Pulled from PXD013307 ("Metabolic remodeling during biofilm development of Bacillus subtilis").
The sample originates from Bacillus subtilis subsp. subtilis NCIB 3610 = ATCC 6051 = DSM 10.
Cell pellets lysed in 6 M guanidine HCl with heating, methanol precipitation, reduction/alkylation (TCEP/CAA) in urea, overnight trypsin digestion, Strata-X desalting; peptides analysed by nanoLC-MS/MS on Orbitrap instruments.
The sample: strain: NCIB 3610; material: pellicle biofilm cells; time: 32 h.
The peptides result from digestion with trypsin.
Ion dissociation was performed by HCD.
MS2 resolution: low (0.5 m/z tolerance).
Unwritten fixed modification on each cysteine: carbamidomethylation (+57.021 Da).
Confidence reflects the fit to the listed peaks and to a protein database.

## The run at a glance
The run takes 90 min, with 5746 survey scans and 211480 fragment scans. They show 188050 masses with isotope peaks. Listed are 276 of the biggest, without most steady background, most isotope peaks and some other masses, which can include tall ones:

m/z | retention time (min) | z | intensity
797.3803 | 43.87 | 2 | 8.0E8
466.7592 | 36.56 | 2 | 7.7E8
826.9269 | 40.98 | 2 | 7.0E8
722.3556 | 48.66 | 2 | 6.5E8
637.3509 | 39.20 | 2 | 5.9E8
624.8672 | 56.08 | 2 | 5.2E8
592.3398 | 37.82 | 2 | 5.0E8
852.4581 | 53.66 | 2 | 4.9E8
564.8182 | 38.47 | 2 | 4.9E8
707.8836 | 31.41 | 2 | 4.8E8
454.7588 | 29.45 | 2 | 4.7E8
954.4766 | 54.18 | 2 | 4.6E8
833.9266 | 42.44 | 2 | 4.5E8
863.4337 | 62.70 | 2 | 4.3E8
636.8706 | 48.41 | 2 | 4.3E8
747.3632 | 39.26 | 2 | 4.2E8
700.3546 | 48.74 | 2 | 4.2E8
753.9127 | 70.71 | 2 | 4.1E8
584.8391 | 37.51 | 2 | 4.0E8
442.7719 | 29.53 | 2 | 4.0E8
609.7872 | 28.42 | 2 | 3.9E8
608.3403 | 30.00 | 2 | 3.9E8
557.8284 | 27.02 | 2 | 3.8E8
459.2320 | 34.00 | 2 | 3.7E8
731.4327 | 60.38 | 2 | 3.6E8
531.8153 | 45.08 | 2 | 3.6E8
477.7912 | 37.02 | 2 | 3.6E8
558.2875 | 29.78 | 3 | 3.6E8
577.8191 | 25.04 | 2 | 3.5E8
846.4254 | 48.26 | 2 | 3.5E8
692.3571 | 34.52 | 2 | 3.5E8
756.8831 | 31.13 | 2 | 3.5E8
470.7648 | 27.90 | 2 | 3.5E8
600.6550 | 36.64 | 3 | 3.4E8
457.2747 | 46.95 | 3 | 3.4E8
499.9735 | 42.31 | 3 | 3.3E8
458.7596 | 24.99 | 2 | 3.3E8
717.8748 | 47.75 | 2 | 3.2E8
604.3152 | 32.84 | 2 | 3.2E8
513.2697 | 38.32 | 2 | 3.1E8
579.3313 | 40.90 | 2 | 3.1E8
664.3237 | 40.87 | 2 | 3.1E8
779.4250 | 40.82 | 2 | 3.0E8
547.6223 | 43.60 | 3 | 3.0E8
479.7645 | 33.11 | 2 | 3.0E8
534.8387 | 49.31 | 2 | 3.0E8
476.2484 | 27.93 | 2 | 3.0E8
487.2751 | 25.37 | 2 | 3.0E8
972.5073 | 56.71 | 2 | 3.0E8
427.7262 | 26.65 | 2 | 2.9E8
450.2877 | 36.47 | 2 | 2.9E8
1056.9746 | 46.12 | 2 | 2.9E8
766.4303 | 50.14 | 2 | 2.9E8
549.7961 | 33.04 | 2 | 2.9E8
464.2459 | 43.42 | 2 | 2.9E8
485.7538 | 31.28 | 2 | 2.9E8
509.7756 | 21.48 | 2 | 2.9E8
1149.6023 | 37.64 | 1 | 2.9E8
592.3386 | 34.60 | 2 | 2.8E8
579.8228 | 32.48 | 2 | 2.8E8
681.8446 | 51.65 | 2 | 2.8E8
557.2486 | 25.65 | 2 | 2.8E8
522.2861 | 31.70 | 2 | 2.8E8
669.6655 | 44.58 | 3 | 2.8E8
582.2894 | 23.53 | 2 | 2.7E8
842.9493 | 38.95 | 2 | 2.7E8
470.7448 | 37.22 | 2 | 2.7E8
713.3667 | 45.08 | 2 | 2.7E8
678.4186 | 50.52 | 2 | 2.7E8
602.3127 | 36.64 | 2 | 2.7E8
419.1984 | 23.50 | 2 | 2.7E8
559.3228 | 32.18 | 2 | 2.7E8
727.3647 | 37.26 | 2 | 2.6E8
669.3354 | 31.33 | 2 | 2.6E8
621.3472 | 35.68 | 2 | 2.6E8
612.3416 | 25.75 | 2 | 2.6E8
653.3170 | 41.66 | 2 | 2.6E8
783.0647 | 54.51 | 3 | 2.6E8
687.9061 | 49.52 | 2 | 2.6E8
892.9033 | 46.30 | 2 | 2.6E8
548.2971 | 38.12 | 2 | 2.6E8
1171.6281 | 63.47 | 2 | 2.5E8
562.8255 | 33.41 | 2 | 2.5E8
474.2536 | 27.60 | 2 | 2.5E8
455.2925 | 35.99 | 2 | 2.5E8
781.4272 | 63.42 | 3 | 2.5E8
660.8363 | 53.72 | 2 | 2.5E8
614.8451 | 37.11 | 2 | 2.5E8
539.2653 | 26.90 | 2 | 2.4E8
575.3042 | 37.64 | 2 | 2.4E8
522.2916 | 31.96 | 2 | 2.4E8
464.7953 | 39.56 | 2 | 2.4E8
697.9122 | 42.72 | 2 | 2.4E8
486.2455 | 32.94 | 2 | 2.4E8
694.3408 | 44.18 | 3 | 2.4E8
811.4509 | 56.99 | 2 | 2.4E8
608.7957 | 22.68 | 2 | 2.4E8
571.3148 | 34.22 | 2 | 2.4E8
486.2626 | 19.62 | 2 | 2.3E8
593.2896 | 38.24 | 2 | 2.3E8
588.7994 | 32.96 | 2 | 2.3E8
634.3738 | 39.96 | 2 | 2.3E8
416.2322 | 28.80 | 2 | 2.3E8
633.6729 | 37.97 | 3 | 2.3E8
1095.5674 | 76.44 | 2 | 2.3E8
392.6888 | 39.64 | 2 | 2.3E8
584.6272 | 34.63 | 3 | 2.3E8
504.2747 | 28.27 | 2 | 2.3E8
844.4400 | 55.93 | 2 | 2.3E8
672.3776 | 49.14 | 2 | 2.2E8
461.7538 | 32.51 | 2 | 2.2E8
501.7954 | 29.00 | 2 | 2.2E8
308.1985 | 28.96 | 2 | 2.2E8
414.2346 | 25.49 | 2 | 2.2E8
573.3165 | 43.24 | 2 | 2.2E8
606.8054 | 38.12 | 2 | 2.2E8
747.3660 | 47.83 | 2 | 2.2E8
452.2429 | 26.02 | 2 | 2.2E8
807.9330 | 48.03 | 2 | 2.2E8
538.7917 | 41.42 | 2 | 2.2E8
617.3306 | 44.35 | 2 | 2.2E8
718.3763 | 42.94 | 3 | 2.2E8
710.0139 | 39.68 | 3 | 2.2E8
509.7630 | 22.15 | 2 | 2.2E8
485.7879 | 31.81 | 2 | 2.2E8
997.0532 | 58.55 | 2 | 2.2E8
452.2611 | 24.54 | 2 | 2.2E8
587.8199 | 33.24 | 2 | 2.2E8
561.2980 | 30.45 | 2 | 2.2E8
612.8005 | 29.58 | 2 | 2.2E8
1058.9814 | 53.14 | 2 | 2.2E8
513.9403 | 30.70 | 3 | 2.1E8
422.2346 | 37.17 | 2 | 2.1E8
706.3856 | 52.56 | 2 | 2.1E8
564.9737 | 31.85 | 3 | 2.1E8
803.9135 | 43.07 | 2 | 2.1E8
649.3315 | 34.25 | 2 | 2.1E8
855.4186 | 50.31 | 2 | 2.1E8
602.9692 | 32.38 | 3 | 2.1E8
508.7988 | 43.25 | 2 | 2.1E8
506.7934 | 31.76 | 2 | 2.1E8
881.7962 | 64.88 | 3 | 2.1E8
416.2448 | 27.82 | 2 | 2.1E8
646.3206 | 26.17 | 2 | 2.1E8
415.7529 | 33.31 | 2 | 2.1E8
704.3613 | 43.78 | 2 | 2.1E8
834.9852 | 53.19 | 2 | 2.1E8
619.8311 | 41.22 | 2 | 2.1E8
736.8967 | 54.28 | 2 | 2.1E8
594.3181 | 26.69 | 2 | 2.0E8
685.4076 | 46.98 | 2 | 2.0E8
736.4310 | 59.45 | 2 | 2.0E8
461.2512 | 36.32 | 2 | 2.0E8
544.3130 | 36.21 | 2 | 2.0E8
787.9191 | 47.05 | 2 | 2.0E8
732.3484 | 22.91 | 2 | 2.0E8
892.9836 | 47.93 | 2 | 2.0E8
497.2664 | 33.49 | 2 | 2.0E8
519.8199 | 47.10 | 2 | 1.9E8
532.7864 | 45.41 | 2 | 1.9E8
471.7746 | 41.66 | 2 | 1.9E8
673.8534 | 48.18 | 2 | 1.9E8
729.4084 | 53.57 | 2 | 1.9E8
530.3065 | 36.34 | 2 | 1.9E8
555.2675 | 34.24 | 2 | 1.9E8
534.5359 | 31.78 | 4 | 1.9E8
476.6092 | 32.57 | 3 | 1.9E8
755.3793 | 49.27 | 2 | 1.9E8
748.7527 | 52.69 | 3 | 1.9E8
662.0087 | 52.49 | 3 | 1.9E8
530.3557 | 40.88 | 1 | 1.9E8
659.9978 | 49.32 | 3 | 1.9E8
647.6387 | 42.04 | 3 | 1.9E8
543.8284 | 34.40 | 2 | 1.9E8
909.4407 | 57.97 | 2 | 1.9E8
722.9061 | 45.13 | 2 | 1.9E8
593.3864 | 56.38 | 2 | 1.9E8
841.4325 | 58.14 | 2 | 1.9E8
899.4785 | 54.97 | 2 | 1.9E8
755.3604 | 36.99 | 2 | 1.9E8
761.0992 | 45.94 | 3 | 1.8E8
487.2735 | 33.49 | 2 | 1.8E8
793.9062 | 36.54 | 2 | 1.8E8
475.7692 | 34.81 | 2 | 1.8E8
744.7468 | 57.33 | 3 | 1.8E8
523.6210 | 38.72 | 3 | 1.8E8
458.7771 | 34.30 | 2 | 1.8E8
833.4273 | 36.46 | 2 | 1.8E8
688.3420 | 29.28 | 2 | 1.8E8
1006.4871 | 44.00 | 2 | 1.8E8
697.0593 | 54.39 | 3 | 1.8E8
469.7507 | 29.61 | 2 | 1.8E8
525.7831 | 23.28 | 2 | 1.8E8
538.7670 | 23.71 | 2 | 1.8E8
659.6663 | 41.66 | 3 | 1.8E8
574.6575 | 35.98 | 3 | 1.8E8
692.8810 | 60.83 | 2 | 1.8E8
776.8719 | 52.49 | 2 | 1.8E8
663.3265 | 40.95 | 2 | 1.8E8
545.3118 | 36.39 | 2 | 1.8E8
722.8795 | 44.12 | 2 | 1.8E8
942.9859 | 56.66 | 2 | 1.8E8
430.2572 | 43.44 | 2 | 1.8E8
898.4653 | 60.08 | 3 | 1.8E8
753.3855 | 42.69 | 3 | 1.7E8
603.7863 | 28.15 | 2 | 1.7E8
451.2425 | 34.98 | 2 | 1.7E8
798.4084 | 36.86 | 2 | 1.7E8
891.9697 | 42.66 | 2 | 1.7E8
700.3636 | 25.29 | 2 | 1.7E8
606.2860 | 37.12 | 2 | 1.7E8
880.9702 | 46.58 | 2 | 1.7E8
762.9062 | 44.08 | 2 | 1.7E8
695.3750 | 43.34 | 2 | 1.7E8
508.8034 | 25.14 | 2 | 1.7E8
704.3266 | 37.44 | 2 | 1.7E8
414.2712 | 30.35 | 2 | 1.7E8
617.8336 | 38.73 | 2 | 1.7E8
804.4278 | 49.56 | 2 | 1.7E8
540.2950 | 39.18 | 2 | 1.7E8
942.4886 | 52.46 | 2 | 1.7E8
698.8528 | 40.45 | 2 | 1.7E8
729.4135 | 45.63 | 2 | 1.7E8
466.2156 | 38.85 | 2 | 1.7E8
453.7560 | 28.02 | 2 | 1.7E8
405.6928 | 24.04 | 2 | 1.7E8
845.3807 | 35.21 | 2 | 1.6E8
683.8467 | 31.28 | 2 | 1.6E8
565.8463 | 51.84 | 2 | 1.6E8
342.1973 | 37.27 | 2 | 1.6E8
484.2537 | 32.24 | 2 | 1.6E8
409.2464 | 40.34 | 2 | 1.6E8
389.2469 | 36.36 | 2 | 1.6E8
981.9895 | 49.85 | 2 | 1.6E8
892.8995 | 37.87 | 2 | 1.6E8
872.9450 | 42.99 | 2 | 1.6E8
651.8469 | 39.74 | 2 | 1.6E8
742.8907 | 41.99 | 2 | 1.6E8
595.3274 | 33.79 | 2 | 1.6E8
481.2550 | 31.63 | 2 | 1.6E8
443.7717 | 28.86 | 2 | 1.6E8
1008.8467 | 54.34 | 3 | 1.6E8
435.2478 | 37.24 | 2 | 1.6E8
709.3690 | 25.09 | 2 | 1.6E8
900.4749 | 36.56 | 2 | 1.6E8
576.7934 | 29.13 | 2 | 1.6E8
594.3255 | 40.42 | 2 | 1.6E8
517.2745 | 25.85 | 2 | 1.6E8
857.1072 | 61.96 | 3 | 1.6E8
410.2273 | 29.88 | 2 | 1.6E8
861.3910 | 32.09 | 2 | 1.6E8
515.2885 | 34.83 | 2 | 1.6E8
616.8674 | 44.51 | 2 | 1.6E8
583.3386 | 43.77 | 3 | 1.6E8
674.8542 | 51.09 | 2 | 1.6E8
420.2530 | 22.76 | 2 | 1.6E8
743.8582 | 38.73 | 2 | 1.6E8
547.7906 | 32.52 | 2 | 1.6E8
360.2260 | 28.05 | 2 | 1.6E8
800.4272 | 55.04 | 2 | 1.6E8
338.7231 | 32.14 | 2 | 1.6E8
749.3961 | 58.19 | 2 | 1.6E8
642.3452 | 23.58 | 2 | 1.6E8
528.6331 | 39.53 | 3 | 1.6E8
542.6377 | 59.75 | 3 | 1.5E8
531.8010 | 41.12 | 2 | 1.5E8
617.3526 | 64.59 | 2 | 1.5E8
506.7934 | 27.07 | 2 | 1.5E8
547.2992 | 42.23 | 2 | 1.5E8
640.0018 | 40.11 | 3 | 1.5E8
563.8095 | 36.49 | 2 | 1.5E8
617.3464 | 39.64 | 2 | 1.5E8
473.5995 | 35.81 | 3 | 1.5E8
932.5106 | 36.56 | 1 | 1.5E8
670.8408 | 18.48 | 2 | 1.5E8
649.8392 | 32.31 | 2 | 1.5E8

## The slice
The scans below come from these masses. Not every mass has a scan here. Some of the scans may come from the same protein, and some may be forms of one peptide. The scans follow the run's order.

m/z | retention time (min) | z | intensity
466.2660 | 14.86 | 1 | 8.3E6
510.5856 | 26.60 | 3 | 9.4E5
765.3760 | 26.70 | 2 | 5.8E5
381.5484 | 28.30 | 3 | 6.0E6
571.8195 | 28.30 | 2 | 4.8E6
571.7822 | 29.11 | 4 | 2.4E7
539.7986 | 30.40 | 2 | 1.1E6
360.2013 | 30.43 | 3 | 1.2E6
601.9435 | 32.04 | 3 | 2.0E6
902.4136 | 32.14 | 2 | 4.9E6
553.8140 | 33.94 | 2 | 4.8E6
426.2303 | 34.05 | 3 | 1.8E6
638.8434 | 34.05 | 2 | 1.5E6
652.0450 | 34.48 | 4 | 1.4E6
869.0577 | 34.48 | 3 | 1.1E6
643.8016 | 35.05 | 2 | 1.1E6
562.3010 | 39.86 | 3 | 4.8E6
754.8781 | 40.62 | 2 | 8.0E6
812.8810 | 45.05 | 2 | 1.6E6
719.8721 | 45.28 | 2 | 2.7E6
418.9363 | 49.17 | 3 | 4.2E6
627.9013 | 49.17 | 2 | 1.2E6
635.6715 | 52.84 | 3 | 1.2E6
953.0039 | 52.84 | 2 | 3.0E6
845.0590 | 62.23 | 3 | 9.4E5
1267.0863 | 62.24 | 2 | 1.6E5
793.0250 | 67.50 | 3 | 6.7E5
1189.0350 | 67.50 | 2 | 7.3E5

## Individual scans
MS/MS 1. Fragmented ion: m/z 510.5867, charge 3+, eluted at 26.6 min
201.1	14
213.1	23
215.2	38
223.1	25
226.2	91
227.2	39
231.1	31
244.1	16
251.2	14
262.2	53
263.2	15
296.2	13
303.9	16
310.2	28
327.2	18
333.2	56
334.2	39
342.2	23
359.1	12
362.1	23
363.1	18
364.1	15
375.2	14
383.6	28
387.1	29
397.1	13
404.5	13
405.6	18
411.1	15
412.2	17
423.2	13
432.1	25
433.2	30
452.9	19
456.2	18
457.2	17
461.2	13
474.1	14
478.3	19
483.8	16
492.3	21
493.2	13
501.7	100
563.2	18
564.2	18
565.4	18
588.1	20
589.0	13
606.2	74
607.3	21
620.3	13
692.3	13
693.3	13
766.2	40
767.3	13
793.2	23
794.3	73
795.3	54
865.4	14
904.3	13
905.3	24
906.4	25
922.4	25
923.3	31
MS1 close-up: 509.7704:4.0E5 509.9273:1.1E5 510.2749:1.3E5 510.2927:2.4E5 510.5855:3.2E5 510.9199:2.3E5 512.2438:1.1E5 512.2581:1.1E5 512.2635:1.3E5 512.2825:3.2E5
Fragment assignments: 215.2: a2, 296.2: b3-H2O, 303.9: y5²⁺, 333.2: b6²⁺, 383.6: y6²⁺, 412.2: y3, 433.2: y7²⁺, 483.8: y8²⁺, 492.3: y4-NH3, 564.2: b5, 606.2: y5, 607.3: y5 13C, 766.2: y6, 767.3: y6 13C, 865.4: y7
Sequence: ELASYTVCPPHQK (prob. 99%)
From: Bifunctional cytochrome P450/NADPH--P450 reductase 2 (cypB, O08336)

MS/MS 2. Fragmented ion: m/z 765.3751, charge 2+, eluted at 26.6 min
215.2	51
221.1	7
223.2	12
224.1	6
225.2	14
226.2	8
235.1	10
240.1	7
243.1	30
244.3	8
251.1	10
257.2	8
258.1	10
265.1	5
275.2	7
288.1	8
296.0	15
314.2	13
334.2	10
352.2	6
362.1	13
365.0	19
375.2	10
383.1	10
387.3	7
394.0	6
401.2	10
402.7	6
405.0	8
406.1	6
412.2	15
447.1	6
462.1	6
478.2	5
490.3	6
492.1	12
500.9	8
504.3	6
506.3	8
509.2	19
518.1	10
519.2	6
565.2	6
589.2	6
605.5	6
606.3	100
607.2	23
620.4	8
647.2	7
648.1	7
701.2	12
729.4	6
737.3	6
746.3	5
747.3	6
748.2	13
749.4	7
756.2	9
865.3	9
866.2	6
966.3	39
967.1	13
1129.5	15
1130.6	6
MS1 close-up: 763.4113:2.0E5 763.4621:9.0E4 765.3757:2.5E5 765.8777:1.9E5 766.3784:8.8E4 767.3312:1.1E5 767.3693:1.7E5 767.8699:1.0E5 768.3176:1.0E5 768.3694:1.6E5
Same neutral mass as scan 1, at another charge and at about the same time. The peaks in common include that scan's y3, y5 and y7.
Fragment assignments: 215.2: a2, 225.2: b2-H2O, 243.1: b2, 257.2: y2-H2O, 258.1: y2-NH3, 275.2: y2, 296.0: b3-H2O, 314.2: b3, 383.1: b4-H2O, 401.2: b4, 412.2: y3, 509.2: y4, 589.2: y5-NH3, 606.3: y5, 607.2: y5 13C, 647.2: b6-H2O, 701.2: y12²⁺, 746.3: b7-H2O, 756.2: precursor-H2O²⁺, 865.3: y7, 866.2: y7 13C, 966.3: y8, 967.1: y8 13C, 1129.5: y9, 1130.6: y9 13C
Sequence: ELASYTVCPPHQK (prob. 99%)
From: Bifunctional cytochrome P450/NADPH--P450 reductase 2 (cypB, O08336)

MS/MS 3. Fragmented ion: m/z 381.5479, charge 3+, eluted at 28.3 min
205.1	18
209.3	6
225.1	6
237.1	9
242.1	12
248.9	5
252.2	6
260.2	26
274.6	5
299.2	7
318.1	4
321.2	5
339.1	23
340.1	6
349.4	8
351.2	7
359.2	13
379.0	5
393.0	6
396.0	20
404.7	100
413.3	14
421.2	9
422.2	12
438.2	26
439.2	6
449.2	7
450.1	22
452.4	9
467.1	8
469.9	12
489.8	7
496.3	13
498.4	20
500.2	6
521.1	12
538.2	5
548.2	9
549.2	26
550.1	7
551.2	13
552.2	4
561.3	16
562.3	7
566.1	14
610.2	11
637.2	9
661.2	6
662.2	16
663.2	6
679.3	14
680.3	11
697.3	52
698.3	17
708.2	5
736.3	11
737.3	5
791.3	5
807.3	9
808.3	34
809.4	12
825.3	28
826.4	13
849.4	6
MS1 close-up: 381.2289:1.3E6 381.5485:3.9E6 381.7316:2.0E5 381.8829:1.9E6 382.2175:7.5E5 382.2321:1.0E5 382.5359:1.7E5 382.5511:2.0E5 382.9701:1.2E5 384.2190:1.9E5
Fragment assignments: 205.1: b2, 242.1: y2-H2O, 260.2: y2, 318.1: b3, 349.4: y6²⁺, 359.2: y3, 404.7: y7-H2O²⁺ or y7-NH3²⁺, 413.3: y7²⁺, 469.9: y8²⁺, 496.3: y4, 498.4: y9²⁺, 610.2: y5, 697.3: y6, 698.3: y6 13C, 825.3: y7, 826.4: y7 13C
Sequence: FGLQSNHVIK (prob. 99%)
From: Bifunctional cytochrome P450/NADPH--P450 reductase 2 (cypB, O08336)

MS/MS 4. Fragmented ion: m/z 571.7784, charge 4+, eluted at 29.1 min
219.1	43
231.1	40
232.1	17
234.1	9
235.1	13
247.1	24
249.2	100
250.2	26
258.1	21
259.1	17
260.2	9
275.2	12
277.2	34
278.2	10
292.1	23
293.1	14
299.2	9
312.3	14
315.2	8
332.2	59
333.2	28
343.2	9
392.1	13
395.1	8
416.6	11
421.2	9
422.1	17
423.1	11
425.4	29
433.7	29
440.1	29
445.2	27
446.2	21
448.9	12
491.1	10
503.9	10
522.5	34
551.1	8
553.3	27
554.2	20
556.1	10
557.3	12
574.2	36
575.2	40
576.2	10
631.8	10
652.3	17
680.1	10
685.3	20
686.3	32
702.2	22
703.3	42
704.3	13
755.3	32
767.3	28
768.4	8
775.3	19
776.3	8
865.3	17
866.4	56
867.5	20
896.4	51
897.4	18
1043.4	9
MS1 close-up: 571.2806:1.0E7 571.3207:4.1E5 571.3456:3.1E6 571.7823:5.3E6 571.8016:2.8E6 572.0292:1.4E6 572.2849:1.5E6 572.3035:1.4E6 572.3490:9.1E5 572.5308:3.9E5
Fragment assignments: 249.2: a2, 277.2: b2, 392.1: b3, 503.9: y13³⁺ or b13³⁺, 574.2: b10²⁺, 755.3: b13²⁺ or y13²⁺, 775.3: y7
Sequence: FEDPSSIPHHAYKPFGNGQR (prob. 90%)
From: Bifunctional cytochrome P450/NADPH--P450 reductase 2 (cypB, O08336)

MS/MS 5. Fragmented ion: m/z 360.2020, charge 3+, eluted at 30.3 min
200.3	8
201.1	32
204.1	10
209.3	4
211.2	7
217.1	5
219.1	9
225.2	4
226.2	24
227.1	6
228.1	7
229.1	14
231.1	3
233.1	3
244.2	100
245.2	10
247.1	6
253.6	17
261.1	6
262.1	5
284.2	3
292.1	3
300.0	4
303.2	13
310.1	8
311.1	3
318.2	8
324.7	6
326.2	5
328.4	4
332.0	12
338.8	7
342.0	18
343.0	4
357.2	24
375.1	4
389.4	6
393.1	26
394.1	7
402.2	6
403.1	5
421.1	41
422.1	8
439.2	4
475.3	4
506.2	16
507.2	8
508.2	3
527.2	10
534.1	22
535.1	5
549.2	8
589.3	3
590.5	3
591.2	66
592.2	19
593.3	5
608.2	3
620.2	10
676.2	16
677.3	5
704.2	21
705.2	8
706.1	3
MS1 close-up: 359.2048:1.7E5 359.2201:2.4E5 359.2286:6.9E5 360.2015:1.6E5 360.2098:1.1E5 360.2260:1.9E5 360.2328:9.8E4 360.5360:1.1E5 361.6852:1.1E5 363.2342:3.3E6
Fragment assignments: 226.2: y2-H2O, 244.2: y2, 357.2: y3, 421.1: b4-H2O, 422.1: b4-H2O 13C, 439.2: b4, 527.2: y5, 591.2: b6-H2O, 592.2: b6-H2O 13C, 704.2: b7-H2O, 705.2: b7-H2O 13C
Sequence: EGDHIGILPK (prob. 99%)
From: Bifunctional cytochrome P450/NADPH--P450 reductase 2 (cypB, O08336)

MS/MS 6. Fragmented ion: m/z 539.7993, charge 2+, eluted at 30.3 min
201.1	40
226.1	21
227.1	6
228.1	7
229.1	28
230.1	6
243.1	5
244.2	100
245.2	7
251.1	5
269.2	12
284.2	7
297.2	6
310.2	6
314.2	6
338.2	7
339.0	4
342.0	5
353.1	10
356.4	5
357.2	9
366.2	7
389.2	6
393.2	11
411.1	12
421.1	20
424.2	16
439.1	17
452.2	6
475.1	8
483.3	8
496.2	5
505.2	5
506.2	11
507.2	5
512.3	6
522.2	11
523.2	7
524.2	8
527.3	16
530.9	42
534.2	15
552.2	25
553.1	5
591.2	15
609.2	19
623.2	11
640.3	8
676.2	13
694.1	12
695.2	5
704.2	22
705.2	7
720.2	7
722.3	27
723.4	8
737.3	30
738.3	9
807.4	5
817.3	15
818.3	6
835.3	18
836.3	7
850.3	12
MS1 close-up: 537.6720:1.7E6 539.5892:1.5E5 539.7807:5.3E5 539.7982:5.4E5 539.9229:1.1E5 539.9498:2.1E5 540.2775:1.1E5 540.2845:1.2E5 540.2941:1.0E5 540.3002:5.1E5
Same neutral mass as scan 5, at another charge and at about the same time. Recurring here: scan 5's b4, y2, y3 and y5.
Fragment assignments: 226.1: y2-H2O, 244.2: y2, 357.2: y3, 389.2: y7²⁺, 411.1: a4, 421.1: b4-H2O, 439.1: b4, 452.2: y4-H2O, 524.2: a5, 527.3: y5, 530.9: precursor-H2O²⁺, 534.2: b5-H2O, 552.2: b5, 553.1: b5 13C, 591.2: b6-H2O, 609.2: b6, 640.3: y6, 704.2: b7-H2O, 705.2: b7-H2O 13C, 722.3: b7, 723.4: b7 13C, 817.3: b8-H2O, 818.3: b8-H2O 13C, 835.3: b8, 836.3: b8 13C
Sequence: EGDHIGILPK (prob. 99%)
From: Bifunctional cytochrome P450/NADPH--P450 reductase 2 (cypB, O08336)

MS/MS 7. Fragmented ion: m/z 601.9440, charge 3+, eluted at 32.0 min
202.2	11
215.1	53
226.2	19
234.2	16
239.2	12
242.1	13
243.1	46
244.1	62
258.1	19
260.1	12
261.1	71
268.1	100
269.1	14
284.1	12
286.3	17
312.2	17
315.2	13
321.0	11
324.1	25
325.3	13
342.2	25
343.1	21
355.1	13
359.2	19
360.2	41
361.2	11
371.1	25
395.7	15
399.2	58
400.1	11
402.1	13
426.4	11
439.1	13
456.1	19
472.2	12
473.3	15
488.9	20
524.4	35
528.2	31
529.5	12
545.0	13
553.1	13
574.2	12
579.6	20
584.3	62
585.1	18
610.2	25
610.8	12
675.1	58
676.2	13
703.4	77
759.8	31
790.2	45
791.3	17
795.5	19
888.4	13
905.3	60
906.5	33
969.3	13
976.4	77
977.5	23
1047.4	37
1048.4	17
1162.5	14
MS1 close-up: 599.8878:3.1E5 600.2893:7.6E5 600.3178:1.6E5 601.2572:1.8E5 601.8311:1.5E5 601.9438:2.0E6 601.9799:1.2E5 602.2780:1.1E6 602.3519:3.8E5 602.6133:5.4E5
Fragment assignments: 215.1: b2, 258.1: a3, 268.1: b3-H2O, 312.2: y2, 395.7: y6²⁺, 399.2: y3 or b4, 456.1: b5, 488.9: y8²⁺, 524.4: y9²⁺, 528.2: y4, 610.2: y11²⁺, 675.1: y5 or y12²⁺, 703.4: y13²⁺ or b14²⁺, 759.8: y14²⁺, 790.2: y6, 791.3: y6 13C, 795.5: y15²⁺, 905.3: y7, 906.5: y7 13C, 976.4: y8, 977.5: y8 13C, 1047.4: y9, 1048.4: y9 13C, 1162.5: y10
Sequence: LTAIGEGDAADDFESHR (prob. 99%)
From: Bifunctional cytochrome P450/NADPH--P450 reductase 2 (cypB, O08336)

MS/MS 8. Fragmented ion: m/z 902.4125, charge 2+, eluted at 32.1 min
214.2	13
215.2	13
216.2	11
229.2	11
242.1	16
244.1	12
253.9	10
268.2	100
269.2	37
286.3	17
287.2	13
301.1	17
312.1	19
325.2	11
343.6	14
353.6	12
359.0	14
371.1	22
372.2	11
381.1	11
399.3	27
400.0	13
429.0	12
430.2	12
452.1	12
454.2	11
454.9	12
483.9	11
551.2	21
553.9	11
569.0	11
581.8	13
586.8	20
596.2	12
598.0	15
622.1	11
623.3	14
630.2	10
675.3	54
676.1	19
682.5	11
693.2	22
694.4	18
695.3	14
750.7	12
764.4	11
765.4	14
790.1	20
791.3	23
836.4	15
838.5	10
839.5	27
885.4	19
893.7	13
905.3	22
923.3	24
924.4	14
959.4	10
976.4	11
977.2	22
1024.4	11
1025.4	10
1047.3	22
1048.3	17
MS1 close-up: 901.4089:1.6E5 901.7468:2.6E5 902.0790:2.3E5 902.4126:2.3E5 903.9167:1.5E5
The same neutral mass as scan 7, in a different charge state and at about the same time. Recurring here: that scan's b2, y2, y6, y7, y8 and y9.
Fragment assignments: 215.2: b2, 268.2: b3-H2O, 286.3: b3, 312.1: y2, 381.1: b4-H2O or y3-H2O, 399.3: b4 or y3, 581.8: y10²⁺, 675.3: y5, 676.1: y5 13C, 790.1: y6, 905.3: y7, 976.4: y8, 1047.3: y9, 1048.3: y9 13C
Sequence: LTAIGEGDAADDFESHR (prob. 99%)
From: Bifunctional cytochrome P450/NADPH--P450 reductase 2 (cypB, O08336)

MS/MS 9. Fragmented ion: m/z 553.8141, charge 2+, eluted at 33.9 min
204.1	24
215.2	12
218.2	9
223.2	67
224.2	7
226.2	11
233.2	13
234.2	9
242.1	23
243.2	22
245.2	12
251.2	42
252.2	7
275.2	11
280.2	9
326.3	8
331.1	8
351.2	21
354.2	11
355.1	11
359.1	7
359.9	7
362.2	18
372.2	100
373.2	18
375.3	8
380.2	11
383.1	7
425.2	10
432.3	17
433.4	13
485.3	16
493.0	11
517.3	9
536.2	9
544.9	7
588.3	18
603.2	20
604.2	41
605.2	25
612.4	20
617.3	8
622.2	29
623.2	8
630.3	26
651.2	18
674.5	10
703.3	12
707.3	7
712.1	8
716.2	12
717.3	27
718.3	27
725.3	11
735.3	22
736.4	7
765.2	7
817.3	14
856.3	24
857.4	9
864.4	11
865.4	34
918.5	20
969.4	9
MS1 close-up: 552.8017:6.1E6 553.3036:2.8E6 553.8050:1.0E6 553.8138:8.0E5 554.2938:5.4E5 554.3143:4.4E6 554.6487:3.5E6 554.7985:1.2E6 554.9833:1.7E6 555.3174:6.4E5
Fragment assignments: 204.1: y2, 223.2: a2, 251.2: b2, 275.2: y3, 354.2: y4-H2O, 362.2: b3-H2O, 372.2: y4, 373.2: y4 13C, 380.2: b3, 485.3: y5, 544.9: precursor-H2O²⁺, 604.2: b5-H2O, 622.2: b5, 623.2: b5 13C, 717.3: b6-H2O, 735.3: b6, 736.4: b6 13C, 856.3: y8, 857.4: y8 13C, 969.4: y9
Sequence: HIELEIPAGK (prob. 99%)
From: Bifunctional cytochrome P450/NADPH--P450 reductase 2 (cypB, O08336)

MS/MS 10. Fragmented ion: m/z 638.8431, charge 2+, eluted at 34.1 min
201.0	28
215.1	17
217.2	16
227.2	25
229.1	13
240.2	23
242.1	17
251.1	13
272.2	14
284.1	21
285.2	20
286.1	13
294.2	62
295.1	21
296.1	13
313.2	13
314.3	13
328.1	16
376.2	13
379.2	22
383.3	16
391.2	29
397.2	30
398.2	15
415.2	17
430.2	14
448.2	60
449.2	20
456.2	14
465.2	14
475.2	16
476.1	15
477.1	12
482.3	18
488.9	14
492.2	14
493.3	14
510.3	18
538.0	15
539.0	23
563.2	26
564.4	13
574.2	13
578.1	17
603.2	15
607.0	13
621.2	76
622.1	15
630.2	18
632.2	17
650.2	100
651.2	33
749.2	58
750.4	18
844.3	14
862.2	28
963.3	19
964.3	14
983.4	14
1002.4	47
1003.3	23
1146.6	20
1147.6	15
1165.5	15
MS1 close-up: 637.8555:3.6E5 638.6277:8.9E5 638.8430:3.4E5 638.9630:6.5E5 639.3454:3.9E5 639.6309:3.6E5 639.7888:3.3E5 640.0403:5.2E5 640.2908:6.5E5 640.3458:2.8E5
Fragment assignments: 201.0: b2, 294.2: y2, 397.2: b4-H2O, 415.2: b4, 482.3: y8²⁺, 539.0: y9²⁺, 574.2: y10²⁺, 603.2: y5-H2O, 621.2: y5, 622.1: y5 13C, 749.2: y6, 862.2: y7, 963.3: y8, 964.3: y8 13C, 983.4: b9
Sequence: EALTIKPDDFK (prob. 99%)
From: Bifunctional cytochrome P450/NADPH--P450 reductase 2 (cypB, O08336)

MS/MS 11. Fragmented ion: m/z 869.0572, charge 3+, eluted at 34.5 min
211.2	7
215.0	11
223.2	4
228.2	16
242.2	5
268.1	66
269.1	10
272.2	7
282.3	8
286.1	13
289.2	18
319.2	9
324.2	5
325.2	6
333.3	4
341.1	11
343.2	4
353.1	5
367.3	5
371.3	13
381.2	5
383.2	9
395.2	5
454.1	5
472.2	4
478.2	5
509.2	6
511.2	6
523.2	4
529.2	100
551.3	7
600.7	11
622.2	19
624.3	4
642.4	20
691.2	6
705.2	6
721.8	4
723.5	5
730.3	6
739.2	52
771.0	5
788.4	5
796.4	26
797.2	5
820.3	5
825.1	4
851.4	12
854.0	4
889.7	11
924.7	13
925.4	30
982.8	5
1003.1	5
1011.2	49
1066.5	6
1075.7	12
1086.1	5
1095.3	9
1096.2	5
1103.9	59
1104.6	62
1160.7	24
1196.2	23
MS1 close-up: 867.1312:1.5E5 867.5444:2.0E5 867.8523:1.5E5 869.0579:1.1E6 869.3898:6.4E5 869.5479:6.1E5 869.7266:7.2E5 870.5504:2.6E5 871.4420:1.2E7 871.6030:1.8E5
Compared with scan 7, this peptide measures about 801.34 Da heavier. The peaks in common include that scan's b2. Moved by the same mass, divided by the ion's charge: that scan's y6²⁺ to 796.4 (y12²⁺ here), y8²⁺ to 889.7 (y14²⁺ here), y9²⁺ to 924.7 (y15²⁺ here), y11²⁺ to 1011.2 (y17²⁺ here), y14²⁺ to 1160.7 (y20²⁺ here).
Fragment assignments: 215.0: b2, 268.1: b3-H2O, 272.2: y2-NH3, 286.1: b3, 289.2: y2, 371.3: a4, 381.2: b4-H2O, 600.7: y9²⁺, 624.3: b7-H2O, 642.4: b7, 691.2: y5, 739.2: y11²⁺, 796.4: y12²⁺, 820.3: y6, 854.0: y13²⁺, 889.7: y14²⁺, 924.7: y15²⁺, 1011.2: y17²⁺, 1075.7: y18²⁺, 1103.9: y19²⁺, 1160.7: y20²⁺, 1196.2: y21²⁺
Sequence: LTAIGEGDAADDFESHRESWENR (prob. 99%)
From: Bifunctional cytochrome P450/NADPH--P450 reductase 2 (cypB, O08336)

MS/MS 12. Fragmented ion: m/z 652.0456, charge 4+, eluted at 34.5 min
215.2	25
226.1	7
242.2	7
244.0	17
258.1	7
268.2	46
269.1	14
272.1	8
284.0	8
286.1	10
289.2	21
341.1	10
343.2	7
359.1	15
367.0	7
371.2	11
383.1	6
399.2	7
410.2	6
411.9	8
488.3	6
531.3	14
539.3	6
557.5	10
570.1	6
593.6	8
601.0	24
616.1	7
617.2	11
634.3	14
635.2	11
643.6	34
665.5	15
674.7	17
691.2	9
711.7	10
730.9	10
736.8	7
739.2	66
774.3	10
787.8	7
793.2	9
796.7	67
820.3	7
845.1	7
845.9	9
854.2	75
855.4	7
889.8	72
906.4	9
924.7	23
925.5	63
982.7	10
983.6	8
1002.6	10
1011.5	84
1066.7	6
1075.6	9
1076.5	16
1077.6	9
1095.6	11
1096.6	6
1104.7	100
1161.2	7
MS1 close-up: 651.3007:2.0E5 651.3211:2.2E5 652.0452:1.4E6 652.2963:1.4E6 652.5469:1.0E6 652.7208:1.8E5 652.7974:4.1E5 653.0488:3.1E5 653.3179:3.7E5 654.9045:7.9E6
The same neutral mass as scan 11, at another charge and at about the same time. Shared peaks include that scan's y5, y6, y9²⁺, y11²⁺, y12²⁺, y13²⁺, y14²⁺ and y18²⁺.
Fragment assignments: 215.2: b2, 258.1: a3, 268.2: b3-H2O, 272.1: y2-NH3, 286.1: b3, 289.2: y2, 371.2: a4, 399.2: b4, 531.3: y12³⁺, 601.0: y9²⁺, 617.2: y15³⁺, 665.5: y10²⁺, 691.2: y5, 739.2: y11²⁺, 774.3: y20³⁺, 796.7: y12²⁺, 820.3: y6, 854.2: y13²⁺, 889.8: y14²⁺, 982.7: y16²⁺, 1075.6: y18²⁺
Sequence: LTAIGEGDAADDFESHRESWENR (prob. 99%)
From: Bifunctional cytochrome P450/NADPH--P450 reductase 2 (cypB, O08336)

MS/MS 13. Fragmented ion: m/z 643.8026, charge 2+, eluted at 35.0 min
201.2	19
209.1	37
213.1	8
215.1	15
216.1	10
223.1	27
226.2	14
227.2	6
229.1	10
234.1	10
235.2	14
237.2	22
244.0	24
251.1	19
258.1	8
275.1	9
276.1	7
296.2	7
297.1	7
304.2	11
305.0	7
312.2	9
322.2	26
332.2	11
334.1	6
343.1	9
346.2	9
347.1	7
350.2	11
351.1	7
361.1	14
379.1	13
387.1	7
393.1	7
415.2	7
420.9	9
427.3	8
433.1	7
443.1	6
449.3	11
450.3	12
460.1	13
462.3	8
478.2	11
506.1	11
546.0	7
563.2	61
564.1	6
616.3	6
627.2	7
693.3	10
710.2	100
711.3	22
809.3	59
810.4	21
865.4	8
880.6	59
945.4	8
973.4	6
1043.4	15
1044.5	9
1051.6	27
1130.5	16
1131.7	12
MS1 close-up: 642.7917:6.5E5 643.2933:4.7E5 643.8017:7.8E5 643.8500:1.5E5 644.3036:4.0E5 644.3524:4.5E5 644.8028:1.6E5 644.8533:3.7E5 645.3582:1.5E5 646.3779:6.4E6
Fragment assignments: 244.0: b3, 346.2: y3, 379.1: a4, 450.3: a5, 460.1: b5-H2O, 478.2: b5, 506.1: y4, 546.0: y5-NH3, 563.2: y5, 564.1: y5 13C, 710.2: y6, 711.3: y6 13C, 809.3: y7, 810.4: y7 13C, 1043.4: y9, 1044.5: y9 13C, 1130.5: y10
Sequence: GVSYAVFGCGNR (prob. 99%)
From: Bifunctional cytochrome P450/NADPH--P450 reductase 2 (cypB, O08336)

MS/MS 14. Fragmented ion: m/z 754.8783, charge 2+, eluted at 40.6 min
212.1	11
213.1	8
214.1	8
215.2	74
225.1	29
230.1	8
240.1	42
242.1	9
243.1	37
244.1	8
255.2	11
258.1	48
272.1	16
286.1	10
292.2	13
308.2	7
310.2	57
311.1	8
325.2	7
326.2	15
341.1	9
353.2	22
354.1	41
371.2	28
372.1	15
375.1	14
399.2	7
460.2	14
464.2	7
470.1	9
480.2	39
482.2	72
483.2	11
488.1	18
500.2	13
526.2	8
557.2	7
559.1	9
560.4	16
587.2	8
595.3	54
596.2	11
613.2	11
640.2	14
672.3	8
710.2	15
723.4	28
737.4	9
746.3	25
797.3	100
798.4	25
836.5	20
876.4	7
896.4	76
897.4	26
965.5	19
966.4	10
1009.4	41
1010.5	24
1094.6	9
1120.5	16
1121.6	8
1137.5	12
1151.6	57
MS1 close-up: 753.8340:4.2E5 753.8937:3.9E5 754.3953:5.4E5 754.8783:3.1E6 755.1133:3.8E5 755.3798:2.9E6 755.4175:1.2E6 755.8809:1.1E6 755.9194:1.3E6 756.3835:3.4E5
Fragment assignments: 215.2: a2, 225.1: b2-H2O, 243.1: b2, 292.2: y2-H2O, 310.2: y2, 354.1: b3-H2O, 399.2: y7²⁺, 480.2: y4, 482.2: b4-H2O, 500.2: b4, 595.3: y5, 613.2: b5, 710.2: y6, 797.3: y7, 798.4: y7 13C, 896.4: y8, 1009.4: y9, 1010.5: y9 13C, 1120.5: y10-NH3, 1121.6: y10-NH3 13C, 1137.5: y10
Sequence: ELEQLVSDDGIYK (prob. 99%)
From: Bifunctional cytochrome P450/NADPH--P450 reductase 2 (cypB, O08336)

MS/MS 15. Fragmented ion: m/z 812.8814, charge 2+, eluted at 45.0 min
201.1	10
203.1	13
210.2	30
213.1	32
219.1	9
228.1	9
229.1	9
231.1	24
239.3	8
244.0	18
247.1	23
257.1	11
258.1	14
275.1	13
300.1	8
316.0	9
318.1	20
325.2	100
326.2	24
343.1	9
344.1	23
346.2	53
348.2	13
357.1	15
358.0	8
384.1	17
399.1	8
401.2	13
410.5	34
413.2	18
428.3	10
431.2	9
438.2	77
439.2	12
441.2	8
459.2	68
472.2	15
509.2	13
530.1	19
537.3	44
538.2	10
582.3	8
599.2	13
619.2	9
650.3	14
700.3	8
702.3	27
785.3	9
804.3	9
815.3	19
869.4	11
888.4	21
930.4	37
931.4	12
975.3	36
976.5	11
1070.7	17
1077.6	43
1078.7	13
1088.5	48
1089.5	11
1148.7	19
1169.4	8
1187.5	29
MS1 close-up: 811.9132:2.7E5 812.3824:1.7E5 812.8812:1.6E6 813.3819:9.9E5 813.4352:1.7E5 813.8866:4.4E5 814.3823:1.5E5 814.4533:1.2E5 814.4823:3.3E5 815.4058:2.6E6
Fragment assignments: 203.1: a2, 213.1: b2-H2O, 231.1: b2, 257.1: y2-H2O, 258.1: y2-NH3, 275.1: y2, 344.1: b3-H2O, 346.2: y3, 441.2: y4-H2O, 459.2: y4, 530.1: b5-H2O, 702.3: y6, 815.3: y7, 930.4: y8, 931.4: y8 13C, 1077.6: y9, 1078.7: y9 13C, 1148.7: y10
Sequence: ETMDAFDINEIAQK (prob. 50%) or ETMDAFDINELAQK (prob. 50%)
These differ only by I and L, which have the same mass.
From: Bifunctional cytochrome P450/NADPH--P450 reductase 2 (cypB, O08336)

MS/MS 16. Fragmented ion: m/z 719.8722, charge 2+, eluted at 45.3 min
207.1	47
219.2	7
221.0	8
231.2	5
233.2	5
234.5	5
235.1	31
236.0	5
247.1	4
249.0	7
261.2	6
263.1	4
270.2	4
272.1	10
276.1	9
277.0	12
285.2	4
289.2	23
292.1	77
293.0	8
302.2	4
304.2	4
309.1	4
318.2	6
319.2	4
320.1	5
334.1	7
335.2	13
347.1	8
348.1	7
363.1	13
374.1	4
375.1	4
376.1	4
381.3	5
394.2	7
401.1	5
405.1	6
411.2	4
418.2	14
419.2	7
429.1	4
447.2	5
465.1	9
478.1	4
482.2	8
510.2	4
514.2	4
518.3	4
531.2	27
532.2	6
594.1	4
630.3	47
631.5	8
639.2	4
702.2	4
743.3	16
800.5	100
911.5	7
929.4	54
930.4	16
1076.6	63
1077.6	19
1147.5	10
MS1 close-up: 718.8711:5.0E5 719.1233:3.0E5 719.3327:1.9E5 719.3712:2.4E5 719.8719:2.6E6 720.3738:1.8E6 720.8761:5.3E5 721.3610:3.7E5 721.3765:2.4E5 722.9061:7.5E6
Fragment assignments: 207.1: a2, 235.1: b2, 272.1: y2-NH3, 289.2: y2, 292.1: b3, 335.2: a4, 363.1: b4, 401.1: y3-NH3, 418.2: y3, 465.1: y8²⁺, 482.2: a5, 510.2: b5, 514.2: y4-NH3, 531.2: y4, 532.2: y4 13C, 630.3: y5, 631.5: y5 13C, 639.2: b6, 743.3: y6, 800.5: y7, 911.5: y8-H2O, 929.4: y8, 930.4: y8 13C, 1076.6: y9, 1077.6: y9 13C, 1147.5: y10
Sequence: AYGAFEGIVLENR (prob. 99%)
From: Bifunctional cytochrome P450/NADPH--P450 reductase 2 (cypB, O08336)

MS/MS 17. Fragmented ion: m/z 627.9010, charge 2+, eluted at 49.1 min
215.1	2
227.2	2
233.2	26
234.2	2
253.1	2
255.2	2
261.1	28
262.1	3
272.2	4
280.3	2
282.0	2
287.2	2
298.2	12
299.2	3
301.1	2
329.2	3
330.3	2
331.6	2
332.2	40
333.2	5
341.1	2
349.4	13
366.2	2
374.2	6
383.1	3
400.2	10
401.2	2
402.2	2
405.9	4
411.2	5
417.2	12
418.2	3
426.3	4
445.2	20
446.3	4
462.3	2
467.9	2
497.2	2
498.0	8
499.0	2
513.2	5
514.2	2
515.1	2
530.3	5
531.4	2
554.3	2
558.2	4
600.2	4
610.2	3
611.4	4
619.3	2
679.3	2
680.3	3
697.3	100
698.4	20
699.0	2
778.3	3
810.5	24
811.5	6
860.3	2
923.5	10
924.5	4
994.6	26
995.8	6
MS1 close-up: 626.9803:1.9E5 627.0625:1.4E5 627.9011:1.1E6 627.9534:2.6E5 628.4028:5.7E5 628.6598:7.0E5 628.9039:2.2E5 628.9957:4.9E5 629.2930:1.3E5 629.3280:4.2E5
Fragment assignments: 233.2: a2, 261.1: b2, 272.2: y2, 332.2: b3, 349.4: y6²⁺, 383.1: y3-NH3, 400.2: y3, 401.2: y3 13C, 417.2: a4, 445.2: b4, 446.3: b4 13C, 462.3: y8²⁺, 498.0: y9²⁺, 513.2: y4, 514.2: y4 13C, 530.3: a5, 554.3: y10²⁺, 558.2: b5, 600.2: y5, 680.3: y6-NH3, 697.3: y6, 698.4: y6 13C, 810.5: y7, 811.5: y7 13C, 923.5: y8, 924.5: y8 13C, 994.6: y9, 995.8: y9 13C
Sequence: FLALLPSLKPR (prob. 99%)
From: Bifunctional cytochrome P450/NADPH--P450 reductase 2 (cypB, O08336)

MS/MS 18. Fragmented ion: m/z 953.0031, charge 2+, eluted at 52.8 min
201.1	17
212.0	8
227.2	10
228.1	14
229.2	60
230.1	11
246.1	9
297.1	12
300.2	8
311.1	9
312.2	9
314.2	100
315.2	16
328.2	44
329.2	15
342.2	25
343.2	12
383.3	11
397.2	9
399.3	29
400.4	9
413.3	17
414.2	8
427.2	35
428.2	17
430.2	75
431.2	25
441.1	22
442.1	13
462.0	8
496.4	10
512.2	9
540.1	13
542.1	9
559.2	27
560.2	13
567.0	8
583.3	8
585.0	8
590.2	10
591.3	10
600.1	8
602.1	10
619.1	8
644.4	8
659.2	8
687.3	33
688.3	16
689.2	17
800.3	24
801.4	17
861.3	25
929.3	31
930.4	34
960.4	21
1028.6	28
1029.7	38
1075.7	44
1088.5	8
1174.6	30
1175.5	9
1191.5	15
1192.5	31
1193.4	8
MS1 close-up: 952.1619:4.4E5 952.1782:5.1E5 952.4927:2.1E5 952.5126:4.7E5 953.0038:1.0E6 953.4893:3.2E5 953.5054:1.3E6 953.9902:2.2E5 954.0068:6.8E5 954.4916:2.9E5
Fragment assignments: 314.2: b3, 399.3: a4, 427.2: b4, 430.2: y4, 431.2: y4 13C, 512.2: a5, 540.1: b5, 559.2: y5, 560.2: y5 13C, 687.3: y6, 688.3: y6 13C, 800.3: y7, 929.3: y8, 1028.6: y9, 1088.5: b10-NH3, 1191.5: y10
Sequence: VVDLLSSYVELQEPASR (prob. 99%)
From: Bifunctional cytochrome P450/NADPH--P450 reductase 2 (cypB, O08336)

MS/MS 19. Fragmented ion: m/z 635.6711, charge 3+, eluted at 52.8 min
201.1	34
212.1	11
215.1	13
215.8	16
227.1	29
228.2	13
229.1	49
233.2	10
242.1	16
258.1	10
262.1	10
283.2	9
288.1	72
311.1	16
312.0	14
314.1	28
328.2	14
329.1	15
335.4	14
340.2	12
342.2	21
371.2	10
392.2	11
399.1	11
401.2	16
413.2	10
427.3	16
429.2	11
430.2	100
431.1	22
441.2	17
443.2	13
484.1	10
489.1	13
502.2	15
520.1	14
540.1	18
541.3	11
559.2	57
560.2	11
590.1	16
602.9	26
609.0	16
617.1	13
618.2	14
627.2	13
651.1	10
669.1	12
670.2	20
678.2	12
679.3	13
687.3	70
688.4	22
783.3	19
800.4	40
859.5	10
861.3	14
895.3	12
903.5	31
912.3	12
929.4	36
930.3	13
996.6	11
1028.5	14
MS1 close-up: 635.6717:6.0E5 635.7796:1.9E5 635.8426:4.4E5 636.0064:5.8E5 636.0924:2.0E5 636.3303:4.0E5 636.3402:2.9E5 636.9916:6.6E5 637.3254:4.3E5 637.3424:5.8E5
Same neutral mass as scan 18, at another charge and at about the same time. Shared peaks include scan 18's b3, y4, y5, y6, y7, y8 and y9.
Fragment assignments: 215.8: y4²⁺, 262.1: y2, 314.1: b3, 430.2: y4, 431.1: y4 13C, 559.2: y5, 560.2: y5 13C, 670.2: y6-NH3, 687.3: y6, 688.4: y6 13C, 800.4: y7, 903.5: y16²⁺, 929.4: y8, 930.3: y8 13C, 1028.5: y9
Sequence: VVDLLSSYVELQEPASR (prob. 99%)
From: Bifunctional cytochrome P450/NADPH--P450 reductase 2 (cypB, O08336)

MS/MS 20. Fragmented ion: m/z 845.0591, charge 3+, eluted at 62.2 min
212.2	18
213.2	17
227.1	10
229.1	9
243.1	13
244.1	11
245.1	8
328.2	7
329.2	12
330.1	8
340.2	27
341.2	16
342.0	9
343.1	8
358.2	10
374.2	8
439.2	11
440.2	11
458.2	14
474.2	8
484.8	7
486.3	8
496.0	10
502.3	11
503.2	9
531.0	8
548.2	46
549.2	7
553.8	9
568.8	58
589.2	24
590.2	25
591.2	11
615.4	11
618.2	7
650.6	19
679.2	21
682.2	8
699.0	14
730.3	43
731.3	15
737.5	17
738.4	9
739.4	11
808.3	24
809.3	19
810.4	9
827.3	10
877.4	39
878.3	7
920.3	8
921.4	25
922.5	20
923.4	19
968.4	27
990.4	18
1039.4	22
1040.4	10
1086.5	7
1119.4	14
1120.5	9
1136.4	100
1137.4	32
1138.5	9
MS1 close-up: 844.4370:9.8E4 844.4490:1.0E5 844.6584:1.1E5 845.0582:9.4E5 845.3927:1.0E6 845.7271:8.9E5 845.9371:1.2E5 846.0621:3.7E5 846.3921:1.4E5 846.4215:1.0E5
Fragment assignments: 340.2: y5²⁺, 439.2: b7²⁺, 474.2: a4, 484.8: y7²⁺, 496.0: b8²⁺, 502.3: b4, 548.2: y4, 549.2: y4 13C, 568.8: y9²⁺, 615.4: b5, 618.2: b10²⁺, 679.2: y5, 730.3: b6, 731.3: b6 13C, 808.3: y6, 877.4: b7, 878.3: b7 13C, 968.4: y7, 990.4: b8, 1039.4: y8, 1040.4: y8 13C, 1119.4: b9 or y9-NH3, 1136.4: y9, 1137.4: y9 13C
Sequence: RLTMLDFLEDYPACEMPFER (prob. 99%)
From: Bifunctional cytochrome P450/NADPH--P450 reductase 2 (cypB, O08336)

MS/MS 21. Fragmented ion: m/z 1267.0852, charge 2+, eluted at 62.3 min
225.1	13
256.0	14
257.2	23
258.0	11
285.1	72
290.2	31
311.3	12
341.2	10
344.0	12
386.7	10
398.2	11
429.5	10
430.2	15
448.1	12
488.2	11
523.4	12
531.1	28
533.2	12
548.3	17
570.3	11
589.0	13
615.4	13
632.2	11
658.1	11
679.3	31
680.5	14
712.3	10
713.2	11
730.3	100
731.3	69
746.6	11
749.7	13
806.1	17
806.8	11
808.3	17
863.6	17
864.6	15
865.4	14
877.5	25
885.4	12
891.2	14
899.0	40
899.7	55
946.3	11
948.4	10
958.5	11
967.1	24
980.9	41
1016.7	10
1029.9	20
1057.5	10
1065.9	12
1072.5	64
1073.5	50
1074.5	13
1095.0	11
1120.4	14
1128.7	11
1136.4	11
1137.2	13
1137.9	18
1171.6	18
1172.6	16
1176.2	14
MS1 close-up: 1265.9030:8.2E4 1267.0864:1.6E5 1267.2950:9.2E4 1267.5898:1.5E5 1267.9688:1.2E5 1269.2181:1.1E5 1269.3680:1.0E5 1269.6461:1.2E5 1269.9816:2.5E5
Same neutral mass as scan 20, in a different charge state and at about the same time. The peaks in common include that scan's b5, b6, b7, y4, y5, y6 and y9.
Fragment assignments: 548.3: y4, 615.4: b5, 679.3: y5, 712.3: b6-H2O, 713.2: b6-NH3, 730.3: b6, 808.3: y6, 877.5: b7, 1016.7: y16²⁺, 1136.4: y9
Sequence: RLTMLDFLEDYPACEMPFER (prob. 90%)
From: Bifunctional cytochrome P450/NADPH--P450 reductase 2 (cypB, O08336)

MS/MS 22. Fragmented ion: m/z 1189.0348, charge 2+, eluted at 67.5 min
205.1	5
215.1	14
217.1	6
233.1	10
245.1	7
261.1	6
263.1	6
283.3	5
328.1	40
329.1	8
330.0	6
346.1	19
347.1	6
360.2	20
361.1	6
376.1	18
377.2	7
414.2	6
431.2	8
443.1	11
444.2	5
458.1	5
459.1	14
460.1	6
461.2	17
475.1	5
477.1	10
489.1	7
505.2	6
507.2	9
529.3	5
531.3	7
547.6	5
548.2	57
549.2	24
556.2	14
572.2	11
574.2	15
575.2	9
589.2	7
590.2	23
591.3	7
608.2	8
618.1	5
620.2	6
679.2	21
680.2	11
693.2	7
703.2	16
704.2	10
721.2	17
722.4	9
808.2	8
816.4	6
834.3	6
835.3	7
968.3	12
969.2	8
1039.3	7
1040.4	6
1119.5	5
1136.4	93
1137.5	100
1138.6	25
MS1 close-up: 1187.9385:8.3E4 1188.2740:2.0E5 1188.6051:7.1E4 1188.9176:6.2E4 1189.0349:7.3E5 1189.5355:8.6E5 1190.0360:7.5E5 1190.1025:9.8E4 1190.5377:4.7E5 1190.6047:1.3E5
Against scan 20, this peptide measures about 156.10 Da lighter. Shared peaks include that scan's y4, y5, y6, y7, y8 and y9. Shifted by that mass: scan 20's b4 to 346.1 (b3 here), b5 to 459.1 (b4 here), b6 to 574.2 (b5 here), b7 to 721.2 (b6 here), b8 to 834.3 (b7 here).
Fragment assignments: 215.1: b2, 328.1: b3-H2O, 346.1: b3, 431.2: a4, 459.1: b4, 460.1: b4 13C, 531.3: y4-NH3, 548.2: y4, 549.2: y4 13C, 556.2: b5-H2O, 574.2: b5, 679.2: y5, 680.2: y5 13C, 693.2: a6, 703.2: b6-H2O, 721.2: b6, 722.4: b6 13C, 808.2: y6, 816.4: b7-H2O, 834.3: b7, 968.3: y7, 969.2: y7 13C, 1039.3: y8, 1040.4: y8 13C, 1136.4: y9
Sequence: LTMLDFLEDYPACEMPFER (prob. 99%)
From: Bifunctional cytochrome P450/NADPH--P450 reductase 2 (cypB, O08336)

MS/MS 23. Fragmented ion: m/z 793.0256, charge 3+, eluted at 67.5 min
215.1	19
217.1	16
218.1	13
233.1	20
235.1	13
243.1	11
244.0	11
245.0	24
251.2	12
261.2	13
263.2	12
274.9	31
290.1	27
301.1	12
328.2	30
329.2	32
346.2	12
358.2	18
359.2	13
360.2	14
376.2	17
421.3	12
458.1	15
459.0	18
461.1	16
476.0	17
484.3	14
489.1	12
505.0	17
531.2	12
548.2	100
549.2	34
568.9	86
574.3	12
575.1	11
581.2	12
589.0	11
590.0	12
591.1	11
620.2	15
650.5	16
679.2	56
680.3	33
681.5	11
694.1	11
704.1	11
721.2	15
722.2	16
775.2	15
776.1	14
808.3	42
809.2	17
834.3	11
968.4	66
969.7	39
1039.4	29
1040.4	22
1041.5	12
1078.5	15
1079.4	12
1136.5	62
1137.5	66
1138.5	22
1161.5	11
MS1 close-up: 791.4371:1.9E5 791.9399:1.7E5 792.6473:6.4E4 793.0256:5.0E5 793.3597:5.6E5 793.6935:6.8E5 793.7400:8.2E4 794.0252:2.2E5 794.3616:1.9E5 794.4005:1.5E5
Same neutral mass as scan 22, at another charge and at about the same time. The peaks in common include scan 22's b5, b6, y4, y5, y6, y7, y8 and y9.
Fragment assignments: 215.1: b2, 274.9: y4²⁺, 328.2: b3-H2O, 346.2: b3, 548.2: y4, 549.2: y4 13C, 568.9: y9²⁺, 574.3: b5, 650.5: y10²⁺, 679.2: y5, 680.3: y5 13C, 721.2: b6, 808.3: y6, 809.2: y6 13C, 968.4: y7, 1039.4: y8, 1040.4: y8 13C, 1078.5: b9, 1079.4: b9 13C, 1136.5: y9
Sequence: LTMLDFLEDYPACEMPFER (prob. 99%)
From: Bifunctional cytochrome P450/NADPH--P450 reductase 2 (cypB, O08336)

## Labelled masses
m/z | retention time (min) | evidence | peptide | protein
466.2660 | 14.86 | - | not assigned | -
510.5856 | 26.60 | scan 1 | ELASYTVCPPHQK | cypB
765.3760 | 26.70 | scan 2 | ELASYTVCPPHQK | cypB
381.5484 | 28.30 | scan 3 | FGLQSNHVIK | cypB
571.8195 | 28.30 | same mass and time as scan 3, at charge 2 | FGLQSNHVIK | cypB
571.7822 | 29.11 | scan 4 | FEDPSSIPHHAYKPFGNGQR | cypB
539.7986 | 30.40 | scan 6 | EGDHIGILPK | cypB
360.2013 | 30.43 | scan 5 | EGDHIGILPK | cypB
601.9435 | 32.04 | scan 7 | LTAIGEGDAADDFESHR | cypB
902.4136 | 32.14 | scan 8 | LTAIGEGDAADDFESHR | cypB
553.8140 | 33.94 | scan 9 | HIELEIPAGK | cypB
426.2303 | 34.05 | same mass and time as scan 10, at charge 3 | EALTIKPDDFK | cypB
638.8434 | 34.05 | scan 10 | EALTIKPDDFK | cypB
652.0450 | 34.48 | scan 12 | LTAIGEGDAADDFESHRESWENR | cypB
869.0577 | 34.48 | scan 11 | LTAIGEGDAADDFESHRESWENR | cypB
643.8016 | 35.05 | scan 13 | GVSYAVFGCGNR | cypB
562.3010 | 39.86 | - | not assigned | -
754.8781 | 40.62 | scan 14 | ELEQLVSDDGIYK | cypB
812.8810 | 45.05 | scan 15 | ETMDAFDINEIAQK (I or L uncertain) | cypB
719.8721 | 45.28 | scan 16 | AYGAFEGIVLENR | cypB
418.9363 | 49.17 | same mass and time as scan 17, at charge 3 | FLALLPSLKPR | cypB
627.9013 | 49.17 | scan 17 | FLALLPSLKPR | cypB
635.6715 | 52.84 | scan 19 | VVDLLSSYVELQEPASR | cypB
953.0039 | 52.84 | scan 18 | VVDLLSSYVELQEPASR | cypB
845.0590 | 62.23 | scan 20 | RLTMLDFLEDYPACEMPFER | cypB
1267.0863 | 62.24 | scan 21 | RLTMLDFLEDYPACEMPFER | cypB
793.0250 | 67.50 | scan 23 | LTMLDFLEDYPACEMPFER | cypB
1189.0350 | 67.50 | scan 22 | LTMLDFLEDYPACEMPFER | cypB

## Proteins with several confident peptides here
- Scans 1, 2, 3, 4, 5, 6, 7, 8, 9, 10, 11, 12, 13, 14, 15, 16, 17, 18, 19, 20, 21, 22 and 23: 16 peptides of Bifunctional cytochrome P450/NADPH--P450 reductase 2 (cypB, O08336). These scans cover residues 382-401, 438-448, 565-576, 601-623, 627-640, 662-674, 687-696, 700-709, 722-731, 749-765, 770-795 and 802-832 of its 1054 residues.